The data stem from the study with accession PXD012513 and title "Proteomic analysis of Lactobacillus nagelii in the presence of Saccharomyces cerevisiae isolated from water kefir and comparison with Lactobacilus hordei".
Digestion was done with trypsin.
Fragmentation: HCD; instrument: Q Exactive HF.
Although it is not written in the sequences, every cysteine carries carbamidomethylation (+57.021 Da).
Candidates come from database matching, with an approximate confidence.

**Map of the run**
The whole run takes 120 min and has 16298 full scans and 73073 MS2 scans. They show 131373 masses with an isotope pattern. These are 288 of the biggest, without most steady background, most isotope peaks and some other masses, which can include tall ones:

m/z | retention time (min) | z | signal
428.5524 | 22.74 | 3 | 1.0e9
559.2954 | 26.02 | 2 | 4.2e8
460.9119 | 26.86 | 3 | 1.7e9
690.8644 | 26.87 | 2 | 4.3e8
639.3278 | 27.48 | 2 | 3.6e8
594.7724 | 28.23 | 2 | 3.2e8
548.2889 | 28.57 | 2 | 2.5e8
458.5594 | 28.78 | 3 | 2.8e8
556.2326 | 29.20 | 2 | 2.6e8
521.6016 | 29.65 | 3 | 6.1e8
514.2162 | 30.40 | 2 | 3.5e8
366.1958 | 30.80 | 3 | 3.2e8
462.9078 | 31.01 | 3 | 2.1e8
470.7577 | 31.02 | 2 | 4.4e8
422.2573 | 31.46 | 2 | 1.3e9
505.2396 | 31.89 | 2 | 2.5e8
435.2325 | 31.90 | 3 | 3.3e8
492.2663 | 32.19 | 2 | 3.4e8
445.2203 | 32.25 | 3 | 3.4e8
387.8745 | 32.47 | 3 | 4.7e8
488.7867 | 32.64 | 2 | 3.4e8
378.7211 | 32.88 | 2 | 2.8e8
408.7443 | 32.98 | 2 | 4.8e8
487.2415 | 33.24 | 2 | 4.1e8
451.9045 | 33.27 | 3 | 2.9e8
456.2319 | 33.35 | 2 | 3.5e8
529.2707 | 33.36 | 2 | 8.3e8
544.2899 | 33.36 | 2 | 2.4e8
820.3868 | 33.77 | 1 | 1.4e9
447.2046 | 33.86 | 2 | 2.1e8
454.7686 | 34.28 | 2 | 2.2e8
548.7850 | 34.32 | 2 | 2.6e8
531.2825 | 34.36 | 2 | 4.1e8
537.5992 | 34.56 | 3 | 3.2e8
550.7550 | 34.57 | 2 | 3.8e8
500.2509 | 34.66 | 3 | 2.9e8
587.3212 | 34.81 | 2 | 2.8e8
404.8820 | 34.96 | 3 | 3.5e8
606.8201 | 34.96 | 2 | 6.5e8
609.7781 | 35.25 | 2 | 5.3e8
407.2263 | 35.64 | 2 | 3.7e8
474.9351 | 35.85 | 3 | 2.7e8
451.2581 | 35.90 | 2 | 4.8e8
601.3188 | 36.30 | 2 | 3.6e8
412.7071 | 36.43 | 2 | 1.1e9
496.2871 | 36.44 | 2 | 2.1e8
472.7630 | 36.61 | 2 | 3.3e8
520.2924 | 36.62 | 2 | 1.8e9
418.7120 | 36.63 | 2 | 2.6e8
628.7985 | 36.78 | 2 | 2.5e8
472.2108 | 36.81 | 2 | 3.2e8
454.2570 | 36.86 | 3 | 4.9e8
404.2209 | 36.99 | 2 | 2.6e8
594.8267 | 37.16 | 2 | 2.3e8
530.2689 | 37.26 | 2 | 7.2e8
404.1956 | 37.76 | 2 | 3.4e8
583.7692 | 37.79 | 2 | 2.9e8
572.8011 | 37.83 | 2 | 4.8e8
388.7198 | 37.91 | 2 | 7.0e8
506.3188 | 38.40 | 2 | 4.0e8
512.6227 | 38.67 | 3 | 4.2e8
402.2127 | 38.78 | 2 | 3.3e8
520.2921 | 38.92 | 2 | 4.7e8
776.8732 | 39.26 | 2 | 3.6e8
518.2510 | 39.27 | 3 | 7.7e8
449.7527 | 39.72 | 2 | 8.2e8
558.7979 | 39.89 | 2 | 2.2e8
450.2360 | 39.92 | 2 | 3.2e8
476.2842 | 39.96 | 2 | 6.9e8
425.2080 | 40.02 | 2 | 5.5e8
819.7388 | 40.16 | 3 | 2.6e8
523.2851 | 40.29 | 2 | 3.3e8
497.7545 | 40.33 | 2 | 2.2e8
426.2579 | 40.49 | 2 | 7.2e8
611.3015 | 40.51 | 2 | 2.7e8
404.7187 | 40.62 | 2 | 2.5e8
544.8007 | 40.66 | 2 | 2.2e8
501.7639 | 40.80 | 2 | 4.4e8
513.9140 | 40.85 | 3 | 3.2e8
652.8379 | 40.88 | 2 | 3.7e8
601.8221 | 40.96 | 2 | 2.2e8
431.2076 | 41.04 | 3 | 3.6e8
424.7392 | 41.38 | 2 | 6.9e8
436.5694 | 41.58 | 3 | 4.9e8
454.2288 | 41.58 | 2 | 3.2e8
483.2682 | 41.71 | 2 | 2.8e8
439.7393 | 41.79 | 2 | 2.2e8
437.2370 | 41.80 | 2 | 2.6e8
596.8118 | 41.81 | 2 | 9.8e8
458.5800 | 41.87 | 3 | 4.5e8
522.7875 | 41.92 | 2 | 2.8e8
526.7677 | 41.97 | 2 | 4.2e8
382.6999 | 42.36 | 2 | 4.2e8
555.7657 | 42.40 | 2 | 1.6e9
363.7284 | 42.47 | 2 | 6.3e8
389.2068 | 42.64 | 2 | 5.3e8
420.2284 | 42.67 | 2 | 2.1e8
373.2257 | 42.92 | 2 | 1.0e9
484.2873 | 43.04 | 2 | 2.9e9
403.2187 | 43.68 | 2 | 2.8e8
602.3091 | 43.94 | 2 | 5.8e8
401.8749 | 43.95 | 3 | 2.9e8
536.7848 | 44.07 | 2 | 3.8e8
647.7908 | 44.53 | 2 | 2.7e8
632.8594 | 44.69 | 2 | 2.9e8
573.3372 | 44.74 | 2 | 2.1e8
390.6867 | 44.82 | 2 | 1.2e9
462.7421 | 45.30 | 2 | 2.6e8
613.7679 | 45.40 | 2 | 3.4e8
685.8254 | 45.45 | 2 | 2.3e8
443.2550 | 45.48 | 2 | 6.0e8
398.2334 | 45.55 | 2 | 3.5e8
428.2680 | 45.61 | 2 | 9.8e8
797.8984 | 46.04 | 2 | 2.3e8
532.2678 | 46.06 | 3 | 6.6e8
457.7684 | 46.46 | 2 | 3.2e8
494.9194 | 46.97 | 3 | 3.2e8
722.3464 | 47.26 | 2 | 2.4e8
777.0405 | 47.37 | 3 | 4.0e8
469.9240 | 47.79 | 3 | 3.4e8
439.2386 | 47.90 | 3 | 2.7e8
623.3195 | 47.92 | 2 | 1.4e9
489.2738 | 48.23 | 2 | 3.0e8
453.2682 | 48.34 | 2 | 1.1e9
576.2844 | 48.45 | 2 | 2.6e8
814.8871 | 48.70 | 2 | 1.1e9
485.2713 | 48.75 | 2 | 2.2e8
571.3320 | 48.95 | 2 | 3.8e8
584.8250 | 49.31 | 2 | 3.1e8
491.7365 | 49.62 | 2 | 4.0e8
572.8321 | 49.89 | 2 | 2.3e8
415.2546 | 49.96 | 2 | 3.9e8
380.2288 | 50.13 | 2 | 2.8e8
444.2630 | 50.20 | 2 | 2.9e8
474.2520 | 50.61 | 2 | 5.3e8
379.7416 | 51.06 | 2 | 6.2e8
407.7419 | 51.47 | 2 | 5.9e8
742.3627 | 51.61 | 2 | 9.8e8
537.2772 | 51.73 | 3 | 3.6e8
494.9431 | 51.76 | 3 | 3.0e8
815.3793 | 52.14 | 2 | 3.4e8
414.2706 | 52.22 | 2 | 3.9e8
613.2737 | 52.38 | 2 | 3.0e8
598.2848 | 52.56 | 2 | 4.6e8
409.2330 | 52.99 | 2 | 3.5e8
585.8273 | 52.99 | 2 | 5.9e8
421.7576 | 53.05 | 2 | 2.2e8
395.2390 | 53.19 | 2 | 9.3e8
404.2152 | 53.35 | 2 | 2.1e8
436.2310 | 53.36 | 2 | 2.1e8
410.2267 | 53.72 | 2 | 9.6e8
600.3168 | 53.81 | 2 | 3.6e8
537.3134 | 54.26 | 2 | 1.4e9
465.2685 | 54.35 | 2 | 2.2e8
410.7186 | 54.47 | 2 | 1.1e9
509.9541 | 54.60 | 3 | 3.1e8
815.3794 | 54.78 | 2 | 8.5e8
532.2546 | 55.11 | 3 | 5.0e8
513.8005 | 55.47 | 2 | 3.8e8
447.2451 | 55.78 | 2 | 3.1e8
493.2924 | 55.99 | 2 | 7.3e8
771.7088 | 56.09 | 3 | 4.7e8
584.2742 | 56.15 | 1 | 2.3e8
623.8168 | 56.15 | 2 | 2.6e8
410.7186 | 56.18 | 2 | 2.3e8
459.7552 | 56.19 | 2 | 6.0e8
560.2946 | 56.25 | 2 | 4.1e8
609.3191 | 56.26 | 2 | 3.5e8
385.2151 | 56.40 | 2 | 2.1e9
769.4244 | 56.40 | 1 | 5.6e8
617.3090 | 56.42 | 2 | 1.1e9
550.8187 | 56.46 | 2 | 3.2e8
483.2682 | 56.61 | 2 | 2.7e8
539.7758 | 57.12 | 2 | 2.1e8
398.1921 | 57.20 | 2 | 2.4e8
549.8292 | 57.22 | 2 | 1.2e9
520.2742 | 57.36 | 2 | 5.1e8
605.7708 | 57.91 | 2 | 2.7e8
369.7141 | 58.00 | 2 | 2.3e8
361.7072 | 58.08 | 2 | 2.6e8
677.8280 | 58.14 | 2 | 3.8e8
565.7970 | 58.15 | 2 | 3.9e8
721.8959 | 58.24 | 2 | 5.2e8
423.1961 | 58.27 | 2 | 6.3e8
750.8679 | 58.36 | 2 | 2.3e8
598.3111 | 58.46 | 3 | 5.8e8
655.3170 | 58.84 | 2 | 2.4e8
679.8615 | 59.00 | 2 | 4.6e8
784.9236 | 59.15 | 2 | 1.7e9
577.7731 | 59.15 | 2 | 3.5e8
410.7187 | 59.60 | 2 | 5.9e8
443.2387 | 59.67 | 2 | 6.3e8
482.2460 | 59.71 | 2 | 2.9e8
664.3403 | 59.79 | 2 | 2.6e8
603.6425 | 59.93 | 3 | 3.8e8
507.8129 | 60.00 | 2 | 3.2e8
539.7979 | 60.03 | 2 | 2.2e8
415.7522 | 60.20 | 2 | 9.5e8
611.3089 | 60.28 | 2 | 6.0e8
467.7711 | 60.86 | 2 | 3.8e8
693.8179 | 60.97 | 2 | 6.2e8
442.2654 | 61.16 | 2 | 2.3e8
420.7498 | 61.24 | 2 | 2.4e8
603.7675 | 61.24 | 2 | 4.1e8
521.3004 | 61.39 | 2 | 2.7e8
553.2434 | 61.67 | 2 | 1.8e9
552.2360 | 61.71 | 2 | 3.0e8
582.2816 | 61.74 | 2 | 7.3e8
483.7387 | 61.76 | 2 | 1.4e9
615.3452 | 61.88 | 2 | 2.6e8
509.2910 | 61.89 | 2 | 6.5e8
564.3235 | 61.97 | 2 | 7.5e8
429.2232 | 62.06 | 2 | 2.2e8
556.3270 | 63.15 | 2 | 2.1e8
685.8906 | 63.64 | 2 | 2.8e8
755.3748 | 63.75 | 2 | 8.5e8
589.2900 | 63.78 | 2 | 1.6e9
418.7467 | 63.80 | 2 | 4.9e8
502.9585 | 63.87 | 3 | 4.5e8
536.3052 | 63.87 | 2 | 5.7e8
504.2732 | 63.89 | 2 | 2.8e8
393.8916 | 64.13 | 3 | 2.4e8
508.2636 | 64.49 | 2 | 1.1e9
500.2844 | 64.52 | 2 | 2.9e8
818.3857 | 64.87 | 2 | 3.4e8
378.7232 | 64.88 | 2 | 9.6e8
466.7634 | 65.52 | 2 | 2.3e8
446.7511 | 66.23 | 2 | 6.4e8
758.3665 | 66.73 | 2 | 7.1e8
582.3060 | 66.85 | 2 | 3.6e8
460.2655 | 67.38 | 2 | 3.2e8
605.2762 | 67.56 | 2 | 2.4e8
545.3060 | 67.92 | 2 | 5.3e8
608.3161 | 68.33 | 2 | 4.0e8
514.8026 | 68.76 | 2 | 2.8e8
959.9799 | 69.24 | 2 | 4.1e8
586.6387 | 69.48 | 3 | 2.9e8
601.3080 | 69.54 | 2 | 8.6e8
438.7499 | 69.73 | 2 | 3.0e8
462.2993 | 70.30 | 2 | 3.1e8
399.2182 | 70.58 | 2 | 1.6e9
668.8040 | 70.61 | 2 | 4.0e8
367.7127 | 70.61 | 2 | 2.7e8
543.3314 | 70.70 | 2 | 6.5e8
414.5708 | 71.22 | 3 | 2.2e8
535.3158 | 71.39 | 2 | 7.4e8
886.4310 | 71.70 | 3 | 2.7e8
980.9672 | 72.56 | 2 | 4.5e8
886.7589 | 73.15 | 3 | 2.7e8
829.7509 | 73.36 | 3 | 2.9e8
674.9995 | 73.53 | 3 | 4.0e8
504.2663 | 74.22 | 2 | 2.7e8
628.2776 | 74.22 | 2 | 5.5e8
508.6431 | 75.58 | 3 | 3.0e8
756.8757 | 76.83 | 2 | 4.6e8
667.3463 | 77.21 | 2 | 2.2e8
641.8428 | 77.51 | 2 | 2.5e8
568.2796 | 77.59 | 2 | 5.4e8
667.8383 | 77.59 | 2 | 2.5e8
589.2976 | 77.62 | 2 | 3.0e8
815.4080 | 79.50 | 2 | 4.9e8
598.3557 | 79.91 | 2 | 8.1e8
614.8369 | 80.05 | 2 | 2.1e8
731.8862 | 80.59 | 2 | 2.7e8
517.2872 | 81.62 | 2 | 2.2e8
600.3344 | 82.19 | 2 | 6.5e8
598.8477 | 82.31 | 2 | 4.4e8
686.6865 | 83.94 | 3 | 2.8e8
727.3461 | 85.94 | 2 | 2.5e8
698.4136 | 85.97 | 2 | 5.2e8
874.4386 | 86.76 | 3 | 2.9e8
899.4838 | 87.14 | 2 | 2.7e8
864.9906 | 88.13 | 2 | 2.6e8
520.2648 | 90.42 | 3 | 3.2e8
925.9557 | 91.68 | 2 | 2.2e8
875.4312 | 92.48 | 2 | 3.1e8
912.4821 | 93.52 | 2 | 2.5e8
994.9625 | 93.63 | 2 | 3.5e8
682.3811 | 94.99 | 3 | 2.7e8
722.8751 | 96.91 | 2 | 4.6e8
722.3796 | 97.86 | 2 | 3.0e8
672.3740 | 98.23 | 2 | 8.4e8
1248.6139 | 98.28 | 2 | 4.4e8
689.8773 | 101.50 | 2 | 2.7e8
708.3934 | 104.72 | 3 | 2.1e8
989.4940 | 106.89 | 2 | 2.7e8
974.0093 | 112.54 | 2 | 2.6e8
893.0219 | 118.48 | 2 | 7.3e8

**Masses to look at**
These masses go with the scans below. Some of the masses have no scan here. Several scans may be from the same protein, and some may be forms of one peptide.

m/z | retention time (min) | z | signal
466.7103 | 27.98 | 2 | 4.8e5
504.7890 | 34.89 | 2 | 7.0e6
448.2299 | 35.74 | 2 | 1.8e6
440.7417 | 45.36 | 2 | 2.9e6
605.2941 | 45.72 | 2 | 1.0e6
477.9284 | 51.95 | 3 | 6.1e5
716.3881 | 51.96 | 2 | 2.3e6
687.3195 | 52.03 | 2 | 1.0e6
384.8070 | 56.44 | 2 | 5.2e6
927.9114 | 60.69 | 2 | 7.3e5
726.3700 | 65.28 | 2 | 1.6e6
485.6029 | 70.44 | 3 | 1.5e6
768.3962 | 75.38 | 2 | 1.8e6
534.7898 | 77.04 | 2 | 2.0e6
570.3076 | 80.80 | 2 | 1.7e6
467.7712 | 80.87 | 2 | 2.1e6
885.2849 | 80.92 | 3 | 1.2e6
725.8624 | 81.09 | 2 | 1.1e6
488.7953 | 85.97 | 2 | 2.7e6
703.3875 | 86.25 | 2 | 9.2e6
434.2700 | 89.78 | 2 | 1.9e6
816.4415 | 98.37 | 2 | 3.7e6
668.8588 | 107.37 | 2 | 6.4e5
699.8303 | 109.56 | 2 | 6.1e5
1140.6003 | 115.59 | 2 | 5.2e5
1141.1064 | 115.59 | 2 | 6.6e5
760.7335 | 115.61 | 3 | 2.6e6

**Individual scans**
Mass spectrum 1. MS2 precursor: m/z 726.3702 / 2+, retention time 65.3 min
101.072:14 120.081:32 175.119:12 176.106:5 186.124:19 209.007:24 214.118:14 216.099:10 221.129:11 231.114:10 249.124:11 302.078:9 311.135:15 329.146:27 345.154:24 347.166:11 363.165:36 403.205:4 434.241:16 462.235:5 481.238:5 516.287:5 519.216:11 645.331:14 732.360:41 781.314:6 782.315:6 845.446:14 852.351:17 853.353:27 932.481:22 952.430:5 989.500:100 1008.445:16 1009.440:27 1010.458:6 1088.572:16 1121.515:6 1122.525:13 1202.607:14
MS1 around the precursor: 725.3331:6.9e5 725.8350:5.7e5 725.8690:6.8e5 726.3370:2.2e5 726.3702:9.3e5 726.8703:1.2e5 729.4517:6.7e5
Putative peptide: FTNVGSISELNNR picked at isotope +1 0.99
Protein: Transcriptional regulator (BSQ49_10155, A0A3Q8CMK5, Liquorilactobacillus hordei)
Identified fragments:
- 120.081: immonium F
- 175.119: y1
- 186.124: int(NV-CO)
- 214.118: int(NV)
- 216.099: int(TN)
- 221.129: a2
- 231.114: b2-H2O
- 249.124: b2
- 345.154: b3-H2O
- 363.165: b3
- 403.205: y3
- 434.241: a4
- 462.235: b4
- 516.287: y4
- 645.331: y5
- 732.360: y6
- 845.446: y7
- 932.481: y8
- 989.500: y9
- 1088.572: y10
- 1202.607: y11

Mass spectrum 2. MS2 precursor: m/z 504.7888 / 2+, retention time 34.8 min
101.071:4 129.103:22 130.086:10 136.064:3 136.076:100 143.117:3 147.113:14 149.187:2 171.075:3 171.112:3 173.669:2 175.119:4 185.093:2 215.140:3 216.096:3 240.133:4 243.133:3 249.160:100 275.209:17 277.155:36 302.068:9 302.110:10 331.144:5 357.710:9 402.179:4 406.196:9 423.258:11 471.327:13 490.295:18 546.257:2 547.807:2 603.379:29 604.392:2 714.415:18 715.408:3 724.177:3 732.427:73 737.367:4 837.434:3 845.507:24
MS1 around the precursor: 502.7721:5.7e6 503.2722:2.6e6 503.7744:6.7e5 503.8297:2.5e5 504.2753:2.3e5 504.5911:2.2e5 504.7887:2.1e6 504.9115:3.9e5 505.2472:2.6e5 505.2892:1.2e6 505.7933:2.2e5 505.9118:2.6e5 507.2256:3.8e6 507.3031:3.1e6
Putative peptide: YLELSQKK 0.99
Protein: DUF2507 domain-containing protein (BSQ49_03785, A0A3S6QP30, Liquorilactobacillus hordei)
Identified fragments:
- 101.071: immonium Q
- 129.103: y1-H2O
- 130.086: y1-NH3
- 136.076: immonium Y
- 147.113: y1
- 215.140: int(LE-CO)
- 216.096: int(SQ)
- 243.133: int(LE)
- 249.160: a2
- 275.209: y2
- 277.155: b2
- 357.710: y6-H2O^2
- 406.196: b3
- 423.258: y7^2
- 490.295: y4
- 603.379: y5
- 714.415: y6-H2O
- 715.408: y6-NH3
- 732.427: y6
- 845.507: y7

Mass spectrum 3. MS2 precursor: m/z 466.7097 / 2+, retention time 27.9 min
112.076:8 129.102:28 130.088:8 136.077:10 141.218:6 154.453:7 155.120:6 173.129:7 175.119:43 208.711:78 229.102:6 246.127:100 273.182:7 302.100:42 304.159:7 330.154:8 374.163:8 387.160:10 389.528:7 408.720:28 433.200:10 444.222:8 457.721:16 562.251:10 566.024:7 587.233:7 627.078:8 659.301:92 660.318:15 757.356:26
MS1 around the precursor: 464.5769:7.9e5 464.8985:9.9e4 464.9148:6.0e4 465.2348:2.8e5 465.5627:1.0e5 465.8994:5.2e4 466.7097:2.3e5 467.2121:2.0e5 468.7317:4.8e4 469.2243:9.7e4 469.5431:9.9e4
Putative peptide: CIPEEER 0.99
Protein: DNA polymerase III subunit delta (BSQ49_07285, A0A3S6QUS4, Liquorilactobacillus hordei)
Identified fragments:
- 175.119: y1
- 246.127: a2
- 304.159: y2
- 330.154: y5^2
- 433.200: y3
- 562.251: y4
- 659.301: y5

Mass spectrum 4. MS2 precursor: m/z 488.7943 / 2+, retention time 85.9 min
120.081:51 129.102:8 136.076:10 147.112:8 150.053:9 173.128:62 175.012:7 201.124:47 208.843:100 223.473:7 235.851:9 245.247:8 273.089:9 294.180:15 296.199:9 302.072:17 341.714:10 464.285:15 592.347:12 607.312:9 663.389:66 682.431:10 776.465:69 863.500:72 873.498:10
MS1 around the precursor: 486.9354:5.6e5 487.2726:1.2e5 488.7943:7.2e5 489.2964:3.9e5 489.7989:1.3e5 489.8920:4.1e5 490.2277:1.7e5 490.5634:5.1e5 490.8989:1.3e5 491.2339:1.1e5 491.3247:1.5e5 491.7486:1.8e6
Putative peptide: LSLAQGIFK 0.99
Protein: Transcriptional regulator (BSQ49_10155, A0A3Q8CMK5, Liquorilactobacillus hordei)
Identified fragments:
- 120.081: immonium F
- 129.102: y1-H2O
- 147.112: y1
- 173.128: a2
- 201.124: b2
- 294.180: y2
- 296.199: b3-H2O
- 464.285: y4
- 592.347: y5
- 663.389: y6
- 776.465: y7
- 863.500: y8

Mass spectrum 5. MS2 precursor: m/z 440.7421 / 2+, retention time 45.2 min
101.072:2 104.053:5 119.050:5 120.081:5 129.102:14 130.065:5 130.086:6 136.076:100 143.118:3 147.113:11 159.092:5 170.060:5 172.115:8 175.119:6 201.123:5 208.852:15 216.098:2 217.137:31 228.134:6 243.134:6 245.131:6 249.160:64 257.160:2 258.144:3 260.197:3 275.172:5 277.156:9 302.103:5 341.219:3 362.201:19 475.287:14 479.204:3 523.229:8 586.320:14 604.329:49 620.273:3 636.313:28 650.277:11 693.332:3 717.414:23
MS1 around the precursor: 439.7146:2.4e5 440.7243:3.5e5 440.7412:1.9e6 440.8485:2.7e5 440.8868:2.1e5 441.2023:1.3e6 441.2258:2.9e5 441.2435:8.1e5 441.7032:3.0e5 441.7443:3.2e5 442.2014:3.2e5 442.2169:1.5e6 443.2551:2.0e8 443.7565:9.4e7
Compared with scan 2, the neutral mass is about 128.09 Da lighter. Shared peaks include scan 2's b2 and y1. Moved by the same mass: scan 2's y4 to 362.201 (y3 here), y5 to 475.287 (y4 here), y6 to 604.329 (y5 here), y7 to 717.414 (y6 here).
Putative peptide: YLELSQK 0.99
Protein: DUF2507 domain-containing protein (BSQ49_03785, A0A3S6QP30, Liquorilactobacillus hordei)
Identified fragments:
- 101.072: immonium Q
- 129.102: y1-H2O
- 130.086: y1-NH3
- 136.076: immonium Y
- 147.113: y1
- 201.123: int(LS)
- 216.098: int(SQ)
- 243.134: int(LE)
- 249.160: a2
- 257.160: y2-H2O
- 258.144: y2-NH3
- 275.172: y2
- 277.156: b2
- 362.201: y3
- 475.287: y4
- 586.320: y5-H2O
- 604.329: y5
- 717.414: y6

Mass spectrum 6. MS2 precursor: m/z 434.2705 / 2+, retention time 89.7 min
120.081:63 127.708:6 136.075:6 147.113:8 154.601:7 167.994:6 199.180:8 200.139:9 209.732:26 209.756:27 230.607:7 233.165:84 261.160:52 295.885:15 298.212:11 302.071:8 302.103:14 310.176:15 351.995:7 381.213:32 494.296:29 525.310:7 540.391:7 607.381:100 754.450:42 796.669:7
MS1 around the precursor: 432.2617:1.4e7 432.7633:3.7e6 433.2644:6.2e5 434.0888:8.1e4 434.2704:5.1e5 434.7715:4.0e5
Putative peptide: LFLLAYK 0.99
Protein: DNA polymerase III subunit delta (BSQ49_07285, A0A3S6QUS4, Liquorilactobacillus hordei)
Identified fragments:
- 120.081: immonium F
- 136.075: immonium Y
- 147.113: y1
- 233.165: a2
- 261.160: b2
- 298.212: int(LLA)
- 310.176: y2
- 381.213: y3
- 494.296: y4
- 607.381: y5
- 754.450: y6

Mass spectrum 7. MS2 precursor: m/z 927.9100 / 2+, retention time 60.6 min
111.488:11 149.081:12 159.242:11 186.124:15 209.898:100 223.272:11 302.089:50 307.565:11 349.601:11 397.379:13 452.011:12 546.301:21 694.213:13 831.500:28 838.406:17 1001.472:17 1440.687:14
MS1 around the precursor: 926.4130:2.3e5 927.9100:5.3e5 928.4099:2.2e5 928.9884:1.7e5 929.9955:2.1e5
Putative peptide: YSSTTDAQYYEGLSNR 0.60; or another sequence or form 0.40
Protein: Transcriptional regulator (BSQ49_10155, A0A3Q8CMK5, Liquorilactobacillus hordei), if the peptide is right
Identified fragments:
- 546.301: y5
- 838.406: y7
- 1001.472: y8

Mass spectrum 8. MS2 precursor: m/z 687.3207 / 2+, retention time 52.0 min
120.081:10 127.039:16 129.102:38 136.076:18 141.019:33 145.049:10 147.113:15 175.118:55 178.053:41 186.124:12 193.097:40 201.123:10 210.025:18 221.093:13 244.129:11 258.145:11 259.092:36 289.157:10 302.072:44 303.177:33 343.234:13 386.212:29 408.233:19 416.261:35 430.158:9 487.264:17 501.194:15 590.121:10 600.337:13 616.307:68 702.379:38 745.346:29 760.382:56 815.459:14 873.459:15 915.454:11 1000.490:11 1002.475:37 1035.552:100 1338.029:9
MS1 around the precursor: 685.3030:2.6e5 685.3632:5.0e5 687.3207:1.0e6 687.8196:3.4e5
Putative peptide: ADENAICITPNR 0.90
Protein: Transcriptional regulator (BSQ49_10155, A0A3Q8CMK5, Liquorilactobacillus hordei)
Identified fragments:
- 175.118: y1
- 289.157: y2
- 386.212: y3
- 430.158: b4
- 487.264: y4
- 501.194: b5
- 600.337: y5
- 760.382: y6
- 873.459: y7

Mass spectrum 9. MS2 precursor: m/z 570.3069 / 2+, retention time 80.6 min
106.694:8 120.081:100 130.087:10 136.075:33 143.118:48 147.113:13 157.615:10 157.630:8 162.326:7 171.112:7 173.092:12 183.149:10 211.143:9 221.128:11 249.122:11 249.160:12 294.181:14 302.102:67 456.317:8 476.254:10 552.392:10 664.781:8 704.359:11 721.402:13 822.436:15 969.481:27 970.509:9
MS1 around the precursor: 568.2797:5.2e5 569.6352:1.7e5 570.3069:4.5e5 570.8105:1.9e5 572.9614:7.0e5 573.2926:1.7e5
Putative peptide: GIFTQEAVFK 0.90
Protein: Transcriptional regulator (BSQ49_10155, A0A3Q8CMK5, Liquorilactobacillus hordei)
Identified fragments:
- 120.081: immonium F
- 130.087: y1-NH3
- 143.118: a2
- 147.113: y1
- 171.112: b2
- 221.128: int(FT-CO)
- 249.122: int(FT)
- 294.181: y2
- 476.254: y8-H2O^2
- 704.359: y6-NH3
- 822.436: y7

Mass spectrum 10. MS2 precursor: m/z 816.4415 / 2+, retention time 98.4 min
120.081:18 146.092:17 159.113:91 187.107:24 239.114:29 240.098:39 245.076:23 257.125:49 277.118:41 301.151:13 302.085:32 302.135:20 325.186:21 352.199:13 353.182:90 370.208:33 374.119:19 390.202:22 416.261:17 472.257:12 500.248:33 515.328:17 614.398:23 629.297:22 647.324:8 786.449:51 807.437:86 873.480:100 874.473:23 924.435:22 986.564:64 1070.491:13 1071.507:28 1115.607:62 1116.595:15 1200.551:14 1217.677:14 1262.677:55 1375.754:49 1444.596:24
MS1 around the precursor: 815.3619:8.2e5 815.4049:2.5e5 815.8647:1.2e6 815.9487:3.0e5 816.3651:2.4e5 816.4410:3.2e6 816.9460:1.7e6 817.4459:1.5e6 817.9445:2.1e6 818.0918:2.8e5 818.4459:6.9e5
Putative peptide: QQLFELSGDVVQLR 0.99
Protein: DUF2507 domain-containing protein (BSQ49_03785, A0A3S6QP30, Liquorilactobacillus hordei)
Identified fragments:
- 120.081: immonium F
- 239.114: b2-H2O
- 240.098: b2-NH3
- 257.125: b2
- 277.118: int(FE)
- 352.199: b3-H2O
- 353.182: b3-NH3
- 370.208: b3
- 390.202: int(LFE)
- 416.261: y3
- 500.248: b4-NH3
- 515.328: y4
- 614.398: y5
- 629.297: b5-NH3
- 786.449: y7
- 807.437: parent-H2O^2
- 873.480: y8
- 986.564: y9
- 1115.607: y10
- 1262.677: y11
- 1375.754: y12

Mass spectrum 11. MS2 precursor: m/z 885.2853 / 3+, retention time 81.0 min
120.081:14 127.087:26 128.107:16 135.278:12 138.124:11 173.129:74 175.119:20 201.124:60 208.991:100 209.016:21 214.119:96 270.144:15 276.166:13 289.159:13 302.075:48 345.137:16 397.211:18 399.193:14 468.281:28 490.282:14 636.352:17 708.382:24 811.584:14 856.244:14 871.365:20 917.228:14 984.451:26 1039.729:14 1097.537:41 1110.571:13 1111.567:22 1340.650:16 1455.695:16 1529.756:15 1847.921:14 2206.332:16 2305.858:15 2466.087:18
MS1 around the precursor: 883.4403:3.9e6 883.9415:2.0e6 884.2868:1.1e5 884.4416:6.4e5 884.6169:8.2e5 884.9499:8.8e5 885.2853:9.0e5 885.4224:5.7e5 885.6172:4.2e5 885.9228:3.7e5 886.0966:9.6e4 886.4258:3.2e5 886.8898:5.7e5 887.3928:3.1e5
Putative peptide: unidentified

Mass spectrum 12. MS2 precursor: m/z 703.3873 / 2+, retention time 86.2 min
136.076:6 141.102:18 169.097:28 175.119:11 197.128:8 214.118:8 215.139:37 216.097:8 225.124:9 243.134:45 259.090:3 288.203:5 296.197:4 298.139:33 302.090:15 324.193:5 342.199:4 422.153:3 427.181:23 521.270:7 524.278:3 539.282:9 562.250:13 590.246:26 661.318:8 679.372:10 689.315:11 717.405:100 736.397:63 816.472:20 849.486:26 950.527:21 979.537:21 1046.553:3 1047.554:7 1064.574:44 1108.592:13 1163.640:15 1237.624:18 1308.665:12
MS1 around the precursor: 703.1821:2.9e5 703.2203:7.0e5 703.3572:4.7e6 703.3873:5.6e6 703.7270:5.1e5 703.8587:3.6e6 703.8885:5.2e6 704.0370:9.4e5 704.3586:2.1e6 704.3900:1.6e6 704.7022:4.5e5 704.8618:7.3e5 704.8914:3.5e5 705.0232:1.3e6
Putative peptide: ELVNTLGYEVIR 0.99
Protein: DUF2507 domain-containing protein (BSQ49_03785, A0A3S6QP30, Liquorilactobacillus hordei)
Identified fragments:
- 136.076: immonium Y
- 175.119: y1
- 214.118: int(VN)
- 215.139: a2
- 216.097: int(NT)
- 225.124: b2-H2O
- 243.134: b2
- 288.203: y2
- 324.193: b3-H2O
- 342.199: b3
- 524.278: y9-NH3^2
- 539.282: b5-H2O
- 679.372: y5
- 736.397: y6
- 849.486: y7
- 950.527: y8
- 1046.553: y9-H2O
- 1047.554: y9-NH3
- 1064.574: y9
- 1163.640: y10

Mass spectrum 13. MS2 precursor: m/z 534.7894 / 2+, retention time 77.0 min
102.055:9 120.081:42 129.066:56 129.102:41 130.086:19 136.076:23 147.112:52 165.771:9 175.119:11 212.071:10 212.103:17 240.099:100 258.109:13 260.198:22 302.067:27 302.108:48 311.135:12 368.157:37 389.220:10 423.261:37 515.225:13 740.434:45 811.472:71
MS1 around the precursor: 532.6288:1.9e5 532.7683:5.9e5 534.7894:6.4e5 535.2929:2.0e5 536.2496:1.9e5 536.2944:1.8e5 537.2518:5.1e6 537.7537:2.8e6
Putative peptide: EQAGFLYIK 0.99
Protein: Transcriptional regulator (BSQ49_10155, A0A3Q8CMK5, Liquorilactobacillus hordei)
Identified fragments:
- 102.055: a1
- 120.081: immonium F
- 129.066: int(AG)
- 129.102: y1-H2O
- 130.086: y1-NH3
- 136.076: immonium Y
- 147.112: y1
- 240.099: b2-H2O
- 258.109: b2
- 260.198: y2
- 311.135: b3-H2O
- 368.157: b4-H2O
- 389.220: int(AGFL)
- 423.261: y3
- 515.225: b5-H2O
- 740.434: y6
- 811.472: y7

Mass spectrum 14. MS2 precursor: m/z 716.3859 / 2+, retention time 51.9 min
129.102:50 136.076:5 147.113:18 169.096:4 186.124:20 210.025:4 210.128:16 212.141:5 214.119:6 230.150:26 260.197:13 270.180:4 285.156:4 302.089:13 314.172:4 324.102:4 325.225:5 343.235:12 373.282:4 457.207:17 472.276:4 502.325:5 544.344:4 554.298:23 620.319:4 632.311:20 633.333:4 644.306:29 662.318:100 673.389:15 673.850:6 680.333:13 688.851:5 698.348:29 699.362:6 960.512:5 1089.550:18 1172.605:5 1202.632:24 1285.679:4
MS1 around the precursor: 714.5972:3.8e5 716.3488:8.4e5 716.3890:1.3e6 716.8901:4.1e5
Putative peptide: TKLEQNTDELLK 0.99
Protein: DNA polymerase III subunit delta (BSQ49_07285, A0A3S6QUS4, Liquorilactobacillus hordei)
Identified fragments:
- 129.102: y1-H2O
- 147.113: y1
- 212.141: b2-H2O
- 230.150: b2
- 260.197: y2
- 325.225: b3-H2O
- 343.235: b3
- 373.282: y3
- 472.276: b4
- 502.325: y4
- 960.512: y8
- 1089.550: y9
- 1202.632: y10
- 1285.679: b11

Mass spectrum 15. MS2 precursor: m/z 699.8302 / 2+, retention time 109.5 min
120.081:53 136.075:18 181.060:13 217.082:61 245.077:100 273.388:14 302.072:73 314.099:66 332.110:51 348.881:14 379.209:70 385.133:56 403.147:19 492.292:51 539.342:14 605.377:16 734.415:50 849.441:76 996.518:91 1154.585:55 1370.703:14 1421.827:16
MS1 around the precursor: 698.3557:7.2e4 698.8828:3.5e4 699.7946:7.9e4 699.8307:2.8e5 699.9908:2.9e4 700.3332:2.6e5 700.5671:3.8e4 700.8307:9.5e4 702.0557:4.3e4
Putative peptide: DESAFDELIGFR 0.99
Protein: Transcriptional regulator (BSQ49_10155, A0A3Q8CMK5, Liquorilactobacillus hordei)
Identified fragments:
- 120.081: immonium F
- 217.082: a2
- 245.077: b2
- 314.099: b3-H2O
- 332.110: b3
- 379.209: y3
- 385.133: b4-H2O
- 403.147: b4
- 492.292: y4
- 605.377: y5
- 734.415: y6
- 849.441: y7
- 996.518: y8
- 1154.585: y10

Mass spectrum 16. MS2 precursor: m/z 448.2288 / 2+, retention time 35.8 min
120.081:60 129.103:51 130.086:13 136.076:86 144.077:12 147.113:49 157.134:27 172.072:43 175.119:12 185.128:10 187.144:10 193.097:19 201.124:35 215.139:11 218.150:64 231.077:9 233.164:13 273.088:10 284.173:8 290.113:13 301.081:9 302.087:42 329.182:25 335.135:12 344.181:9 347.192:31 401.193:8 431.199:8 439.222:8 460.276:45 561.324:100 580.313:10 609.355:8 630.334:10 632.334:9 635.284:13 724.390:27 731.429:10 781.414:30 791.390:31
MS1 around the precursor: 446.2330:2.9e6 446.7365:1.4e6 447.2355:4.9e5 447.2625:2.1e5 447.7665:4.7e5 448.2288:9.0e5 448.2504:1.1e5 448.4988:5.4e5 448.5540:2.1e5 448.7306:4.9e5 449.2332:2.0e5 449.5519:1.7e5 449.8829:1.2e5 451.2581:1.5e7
Putative peptide: NGYTIEAK 0.99
Protein: DNA polymerase III subunit delta (BSQ49_07285, A0A3S6QUS4, Liquorilactobacillus hordei)
Identified fragments:
- 129.103: y1-H2O
- 130.086: y1-NH3
- 136.076: immonium Y
- 144.077: a2
- 147.113: y1
- 172.072: b2
- 187.144: int(TI-CO)
- 201.124: y2-NH3
- 215.139: int(TI)
- 218.150: y2
- 329.182: y3-H2O
- 335.135: b3
- 344.181: int(TIE)
- 347.192: y3
- 439.222: parent-H2O^2
- 460.276: y4
- 561.324: y5
- 724.390: y6
- 781.414: y7

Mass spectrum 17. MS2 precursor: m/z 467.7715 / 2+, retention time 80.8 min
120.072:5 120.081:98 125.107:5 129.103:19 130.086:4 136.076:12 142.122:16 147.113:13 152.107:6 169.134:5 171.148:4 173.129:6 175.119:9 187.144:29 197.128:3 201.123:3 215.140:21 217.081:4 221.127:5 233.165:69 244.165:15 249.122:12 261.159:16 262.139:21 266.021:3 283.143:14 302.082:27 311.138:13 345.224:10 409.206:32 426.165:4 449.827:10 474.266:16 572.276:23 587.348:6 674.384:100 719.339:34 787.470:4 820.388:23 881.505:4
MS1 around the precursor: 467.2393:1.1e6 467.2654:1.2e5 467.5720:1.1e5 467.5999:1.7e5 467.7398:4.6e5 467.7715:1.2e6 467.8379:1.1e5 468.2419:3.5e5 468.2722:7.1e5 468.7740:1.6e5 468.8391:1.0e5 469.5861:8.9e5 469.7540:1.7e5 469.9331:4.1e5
Putative peptide: FLSIEGIR 0.99
Protein: Transcriptional regulator (BSQ49_10155, A0A3Q8CMK5, Liquorilactobacillus hordei)
Identified fragments:
- 120.081: immonium F
- 173.129: int(LS-CO)
- 175.119: y1
- 201.123: int(LS)
- 233.165: a2
- 261.159: b2
- 345.224: y3
- 474.266: y4
- 587.348: y5
- 674.384: y6
- 787.470: y7

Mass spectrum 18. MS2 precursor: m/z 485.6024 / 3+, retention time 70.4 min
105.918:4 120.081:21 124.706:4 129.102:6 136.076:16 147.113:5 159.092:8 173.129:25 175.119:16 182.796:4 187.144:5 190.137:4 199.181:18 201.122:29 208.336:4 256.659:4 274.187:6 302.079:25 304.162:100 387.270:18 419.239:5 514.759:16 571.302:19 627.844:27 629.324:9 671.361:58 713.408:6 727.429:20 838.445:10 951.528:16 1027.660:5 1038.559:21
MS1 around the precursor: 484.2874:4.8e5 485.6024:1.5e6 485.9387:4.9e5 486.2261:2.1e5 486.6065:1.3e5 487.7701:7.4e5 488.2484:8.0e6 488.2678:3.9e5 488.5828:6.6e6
Putative peptide: LSLLNERPLDER 0.99
Protein: Transcriptional regulator (BSQ49_10155, A0A3Q8CMK5, Liquorilactobacillus hordei)
Identified fragments:
- 173.129: a2
- 175.119: y1
- 201.122: b2
- 304.162: y2
- 514.759: y8^2
- 571.302: y9^2
- 627.844: y10^2
- 629.324: y5
- 671.361: y11^2

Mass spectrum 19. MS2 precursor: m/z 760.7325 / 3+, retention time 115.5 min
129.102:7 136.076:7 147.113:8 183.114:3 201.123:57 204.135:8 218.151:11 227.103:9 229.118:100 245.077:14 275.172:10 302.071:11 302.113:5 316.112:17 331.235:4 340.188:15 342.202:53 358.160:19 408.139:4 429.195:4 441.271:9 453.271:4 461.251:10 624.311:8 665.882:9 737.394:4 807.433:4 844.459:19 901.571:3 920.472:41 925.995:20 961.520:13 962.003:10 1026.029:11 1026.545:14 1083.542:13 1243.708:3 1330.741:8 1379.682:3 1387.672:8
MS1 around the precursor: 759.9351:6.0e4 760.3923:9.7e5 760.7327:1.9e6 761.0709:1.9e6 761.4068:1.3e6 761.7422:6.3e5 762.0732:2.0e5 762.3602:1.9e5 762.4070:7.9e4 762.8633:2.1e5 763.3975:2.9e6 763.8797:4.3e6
Putative peptide: DILVPELIGDNHNILYWAGK 0.90
Protein: DUF2507 domain-containing protein (BSQ49_03785, A0A3S6QP30, Liquorilactobacillus hordei)
Identified fragments:
- 129.102: y1-H2O
- 136.076: immonium Y
- 147.113: y1
- 201.123: a2
- 204.135: y2
- 227.103: int(PE)
- 229.118: b2
- 275.172: y3
- 340.188: int(PEL)
- 342.202: b3
- 441.271: b4
- 453.271: int(PELI)
- 461.251: y4
- 624.311: y5
- 737.394: y6
- 807.433: y14^2
- 920.472: y16^2
- 1026.545: y18^2
- 1387.672: y12

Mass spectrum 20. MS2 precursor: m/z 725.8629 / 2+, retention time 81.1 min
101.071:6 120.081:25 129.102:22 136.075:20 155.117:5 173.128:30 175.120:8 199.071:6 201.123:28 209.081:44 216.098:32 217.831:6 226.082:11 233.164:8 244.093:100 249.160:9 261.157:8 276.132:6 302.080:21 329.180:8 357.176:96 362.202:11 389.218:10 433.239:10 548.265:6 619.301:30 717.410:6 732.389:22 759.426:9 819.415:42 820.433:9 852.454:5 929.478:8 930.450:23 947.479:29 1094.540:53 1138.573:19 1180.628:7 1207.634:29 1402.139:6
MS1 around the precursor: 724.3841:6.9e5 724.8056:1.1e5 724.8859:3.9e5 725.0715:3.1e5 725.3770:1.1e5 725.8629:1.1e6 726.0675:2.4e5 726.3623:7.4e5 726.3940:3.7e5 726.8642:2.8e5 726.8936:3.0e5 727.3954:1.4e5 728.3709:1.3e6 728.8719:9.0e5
Putative peptide: NELFQSIADASQK 0.99
Protein: Transcriptional regulator (BSQ49_10155, A0A3Q8CMK5, Liquorilactobacillus hordei)
Identified fragments:
- 101.071: immonium Q
- 120.081: immonium F
- 129.102: y1-H2O
- 173.128: int(SI-CO)
- 201.123: int(SI)
- 216.098: a2
- 226.082: b2-H2O
- 233.164: int(LF-CO)
- 244.093: b2
- 261.157: int(LF)
- 276.132: int(FQ)
- 329.180: a3
- 357.176: b3
- 362.202: y3
- 389.218: int(LFQ)
- 433.239: y4
- 548.265: y5
- 619.301: y6
- 732.389: y7
- 819.415: y8
- 929.478: y9-H2O
- 930.450: y9-NH3
- 947.479: y9
- 1094.540: y10
- 1207.634: y11

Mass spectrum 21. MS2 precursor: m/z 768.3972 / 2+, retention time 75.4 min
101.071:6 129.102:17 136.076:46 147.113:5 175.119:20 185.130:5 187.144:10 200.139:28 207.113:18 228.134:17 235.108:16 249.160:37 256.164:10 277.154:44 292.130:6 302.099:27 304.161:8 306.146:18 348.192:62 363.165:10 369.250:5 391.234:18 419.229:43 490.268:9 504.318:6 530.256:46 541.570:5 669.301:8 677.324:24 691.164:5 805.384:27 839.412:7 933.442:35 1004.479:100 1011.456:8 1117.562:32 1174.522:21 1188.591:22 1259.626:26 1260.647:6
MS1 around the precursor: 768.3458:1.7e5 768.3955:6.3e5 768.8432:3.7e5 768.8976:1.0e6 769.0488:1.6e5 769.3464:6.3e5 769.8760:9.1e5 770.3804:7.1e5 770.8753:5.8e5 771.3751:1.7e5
Putative peptide: LYAAIAQQFPEER 0.99
Protein: Transcriptional regulator (BSQ49_10155, A0A3Q8CMK5, Liquorilactobacillus hordei)
Identified fragments:
- 101.071: immonium Q
- 136.076: immonium Y
- 175.119: y1
- 185.130: int(AI)
- 249.160: a2
- 256.164: int(AAI)
- 277.154: b2
- 304.161: y2
- 306.146: int(YAA)
- 348.192: b3
- 391.234: a4
- 419.229: b4
- 530.256: y4
- 677.324: y5
- 805.384: y6
- 933.442: y7
- 1004.479: y8
- 1117.562: y9
- 1188.591: y10
- 1259.626: y11
Looks chimeric with: AYQYGDGLYEAMR, charge 2, m/z 768.84; its peaks: b2 235.108, b3 363.165, y5 669.301, y7 839.412, y9 1011.456, y10 1174.522

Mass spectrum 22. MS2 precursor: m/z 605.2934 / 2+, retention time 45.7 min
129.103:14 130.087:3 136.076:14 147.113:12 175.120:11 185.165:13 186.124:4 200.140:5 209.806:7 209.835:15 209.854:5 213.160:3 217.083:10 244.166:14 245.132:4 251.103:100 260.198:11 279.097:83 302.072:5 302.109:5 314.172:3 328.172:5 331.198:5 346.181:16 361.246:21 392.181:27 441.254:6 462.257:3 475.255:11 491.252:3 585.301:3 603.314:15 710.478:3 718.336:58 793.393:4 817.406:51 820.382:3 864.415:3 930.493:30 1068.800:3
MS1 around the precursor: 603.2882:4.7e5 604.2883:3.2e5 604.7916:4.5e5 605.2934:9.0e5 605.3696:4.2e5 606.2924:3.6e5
Putative peptide: DYLVDQGSSPK picked at isotope +1 0.99
Protein: Transcriptional regulator (BSQ49_10155, A0A3Q8CMK5, Liquorilactobacillus hordei)
Identified fragments:
- 129.103: y1-H2O
- 130.087: y1-NH3
- 136.076: immonium Y
- 147.113: y1
- 185.165: int(LV-CO)
- 213.160: int(LV)
- 244.166: y2
- 251.103: a2
- 279.097: b2
- 314.172: y3-NH3
- 331.198: y3
- 392.181: b3
- 475.255: y5
- 491.252: b4
- 585.301: y6-H2O
- 603.314: y6
- 718.336: y7
- 817.406: y8
- 930.493: y9

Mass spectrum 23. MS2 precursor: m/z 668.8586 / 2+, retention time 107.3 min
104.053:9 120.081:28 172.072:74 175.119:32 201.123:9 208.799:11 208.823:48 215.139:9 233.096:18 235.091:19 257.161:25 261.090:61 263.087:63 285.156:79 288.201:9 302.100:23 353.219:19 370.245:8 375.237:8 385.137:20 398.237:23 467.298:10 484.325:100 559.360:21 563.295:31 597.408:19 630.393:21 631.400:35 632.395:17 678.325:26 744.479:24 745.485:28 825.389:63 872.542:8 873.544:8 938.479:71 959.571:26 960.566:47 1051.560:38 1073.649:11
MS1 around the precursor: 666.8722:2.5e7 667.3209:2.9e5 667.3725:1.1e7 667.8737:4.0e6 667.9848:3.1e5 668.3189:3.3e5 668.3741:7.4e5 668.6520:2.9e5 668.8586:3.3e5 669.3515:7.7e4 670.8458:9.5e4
Putative peptide: GNIILFDMGSLR picked at isotope +1 0.99
Protein: Transcriptional regulator (BSQ49_10155, A0A3Q8CMK5, Liquorilactobacillus hordei)
Identified fragments:
- 104.053: immonium M
- 120.081: immonium F
- 172.072: b2
- 175.119: y1
- 201.123: int(SL)
- 257.161: a3
- 285.156: b3
- 288.201: y2
- 370.245: a4
- 375.237: y3
- 398.237: b4
- 563.295: y5
- 678.325: y6
- 825.389: y7
- 938.479: y8
- 1051.560: y9

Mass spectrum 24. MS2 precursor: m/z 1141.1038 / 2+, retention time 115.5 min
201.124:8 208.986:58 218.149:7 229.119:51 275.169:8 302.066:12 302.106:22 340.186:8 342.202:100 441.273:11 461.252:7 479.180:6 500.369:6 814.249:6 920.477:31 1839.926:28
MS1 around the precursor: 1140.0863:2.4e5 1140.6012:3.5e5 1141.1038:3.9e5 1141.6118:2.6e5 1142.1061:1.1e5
Putative peptide: DILVPELIGDNHNILYWAGK picked at isotope +1 0.90
Protein: DUF2507 domain-containing protein (BSQ49_03785, A0A3S6QP30, Liquorilactobacillus hordei)
Identified fragments:
- 201.124: a2
- 229.119: b2
- 275.169: y3
- 340.186: int(PEL)
- 342.202: b3
- 441.273: b4
- 461.252: y4
- 920.477: y16^2
- 1839.926: y16

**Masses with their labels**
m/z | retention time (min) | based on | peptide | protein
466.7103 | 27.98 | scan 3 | CIPEEER | DNA polymerase III subunit delta (A0A3S6QUS4)
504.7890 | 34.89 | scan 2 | YLELSQKK | DUF2507 domain-containing protein (A0A3S6QP30)
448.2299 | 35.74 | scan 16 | NGYTIEAK | DNA polymerase III subunit delta (A0A3S6QUS4)
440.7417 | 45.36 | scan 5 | YLELSQK | DUF2507 domain-containing protein (A0A3S6QP30)
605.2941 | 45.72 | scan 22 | DYLVDQGSSPK picked at isotope +1 | Transcriptional regulator (A0A3Q8CMK5)
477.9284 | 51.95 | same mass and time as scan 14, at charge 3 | TKLEQNTDELLK | DNA polymerase III subunit delta (A0A3S6QUS4)
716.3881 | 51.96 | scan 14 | TKLEQNTDELLK | DNA polymerase III subunit delta (A0A3S6QUS4)
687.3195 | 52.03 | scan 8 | ADENAICITPNR | Transcriptional regulator (A0A3Q8CMK5)
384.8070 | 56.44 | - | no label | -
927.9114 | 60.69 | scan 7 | YSSTTDAQYYEGLSNR (uncertain) | Transcriptional regulator (A0A3Q8CMK5), if the peptide is right
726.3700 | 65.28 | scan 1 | FTNVGSISELNNR picked at isotope +1 | Transcriptional regulator (A0A3Q8CMK5)
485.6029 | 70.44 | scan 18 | LSLLNERPLDER | Transcriptional regulator (A0A3Q8CMK5)
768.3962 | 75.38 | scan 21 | LYAAIAQQFPEER | Transcriptional regulator (A0A3Q8CMK5)
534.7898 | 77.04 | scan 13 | EQAGFLYIK | Transcriptional regulator (A0A3Q8CMK5)
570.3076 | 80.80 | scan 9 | GIFTQEAVFK | Transcriptional regulator (A0A3Q8CMK5)
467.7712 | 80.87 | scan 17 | FLSIEGIR | Transcriptional regulator (A0A3Q8CMK5)
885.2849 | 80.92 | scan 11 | no label | -
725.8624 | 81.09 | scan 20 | NELFQSIADASQK | Transcriptional regulator (A0A3Q8CMK5)
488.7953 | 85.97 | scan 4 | LSLAQGIFK | Transcriptional regulator (A0A3Q8CMK5)
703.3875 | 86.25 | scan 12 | ELVNTLGYEVIR | DUF2507 domain-containing protein (A0A3S6QP30)
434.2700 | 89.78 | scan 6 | LFLLAYK | DNA polymerase III subunit delta (A0A3S6QUS4)
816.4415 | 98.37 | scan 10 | QQLFELSGDVVQLR | DUF2507 domain-containing protein (A0A3S6QP30)
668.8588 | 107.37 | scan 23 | GNIILFDMGSLR picked at isotope +1 | Transcriptional regulator (A0A3Q8CMK5)
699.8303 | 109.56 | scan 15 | DESAFDELIGFR | Transcriptional regulator (A0A3Q8CMK5)
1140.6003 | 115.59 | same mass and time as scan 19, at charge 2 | DILVPELIGDNHNILYWAGK | DUF2507 domain-containing protein (A0A3S6QP30)
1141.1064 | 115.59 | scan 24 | DILVPELIGDNHNILYWAGK picked at isotope +1 | DUF2507 domain-containing protein (A0A3S6QP30)
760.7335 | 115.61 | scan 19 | DILVPELIGDNHNILYWAGK | DUF2507 domain-containing protein (A0A3S6QP30)

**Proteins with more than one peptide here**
- Scans 1, 4, 8, 9, 13, 15, 17, 18, 20, 21, 22 and 23: 12 peptides of Transcriptional regulator (BSQ49_10155, A0A3Q8CMK5, Liquorilactobacillus hordei). These scans cover residues 7-19, 64-75, 109-117, 123-132, 157-165, 217-228, 260-272, 295-306, 523-545, 580-592 and 718-725 of its 836 residues. Scan 7 may belong here too.
- Scans 2, 5, 10, 12, 19 and 24: 5 peptides of DUF2507 domain-containing protein (BSQ49_03785, A0A3S6QP30, Liquorilactobacillus hordei). These scans cover residues 6-45 and 80-93 of its 162 residues.
- Scans 3, 6, 14 and 16: 4 peptides of DNA polymerase III subunit delta (BSQ49_07285, A0A3S6QUS4, Liquorilactobacillus hordei). These scans cover residues 39-45, 93-104, 162-169 and 192-198 of its 341 residues.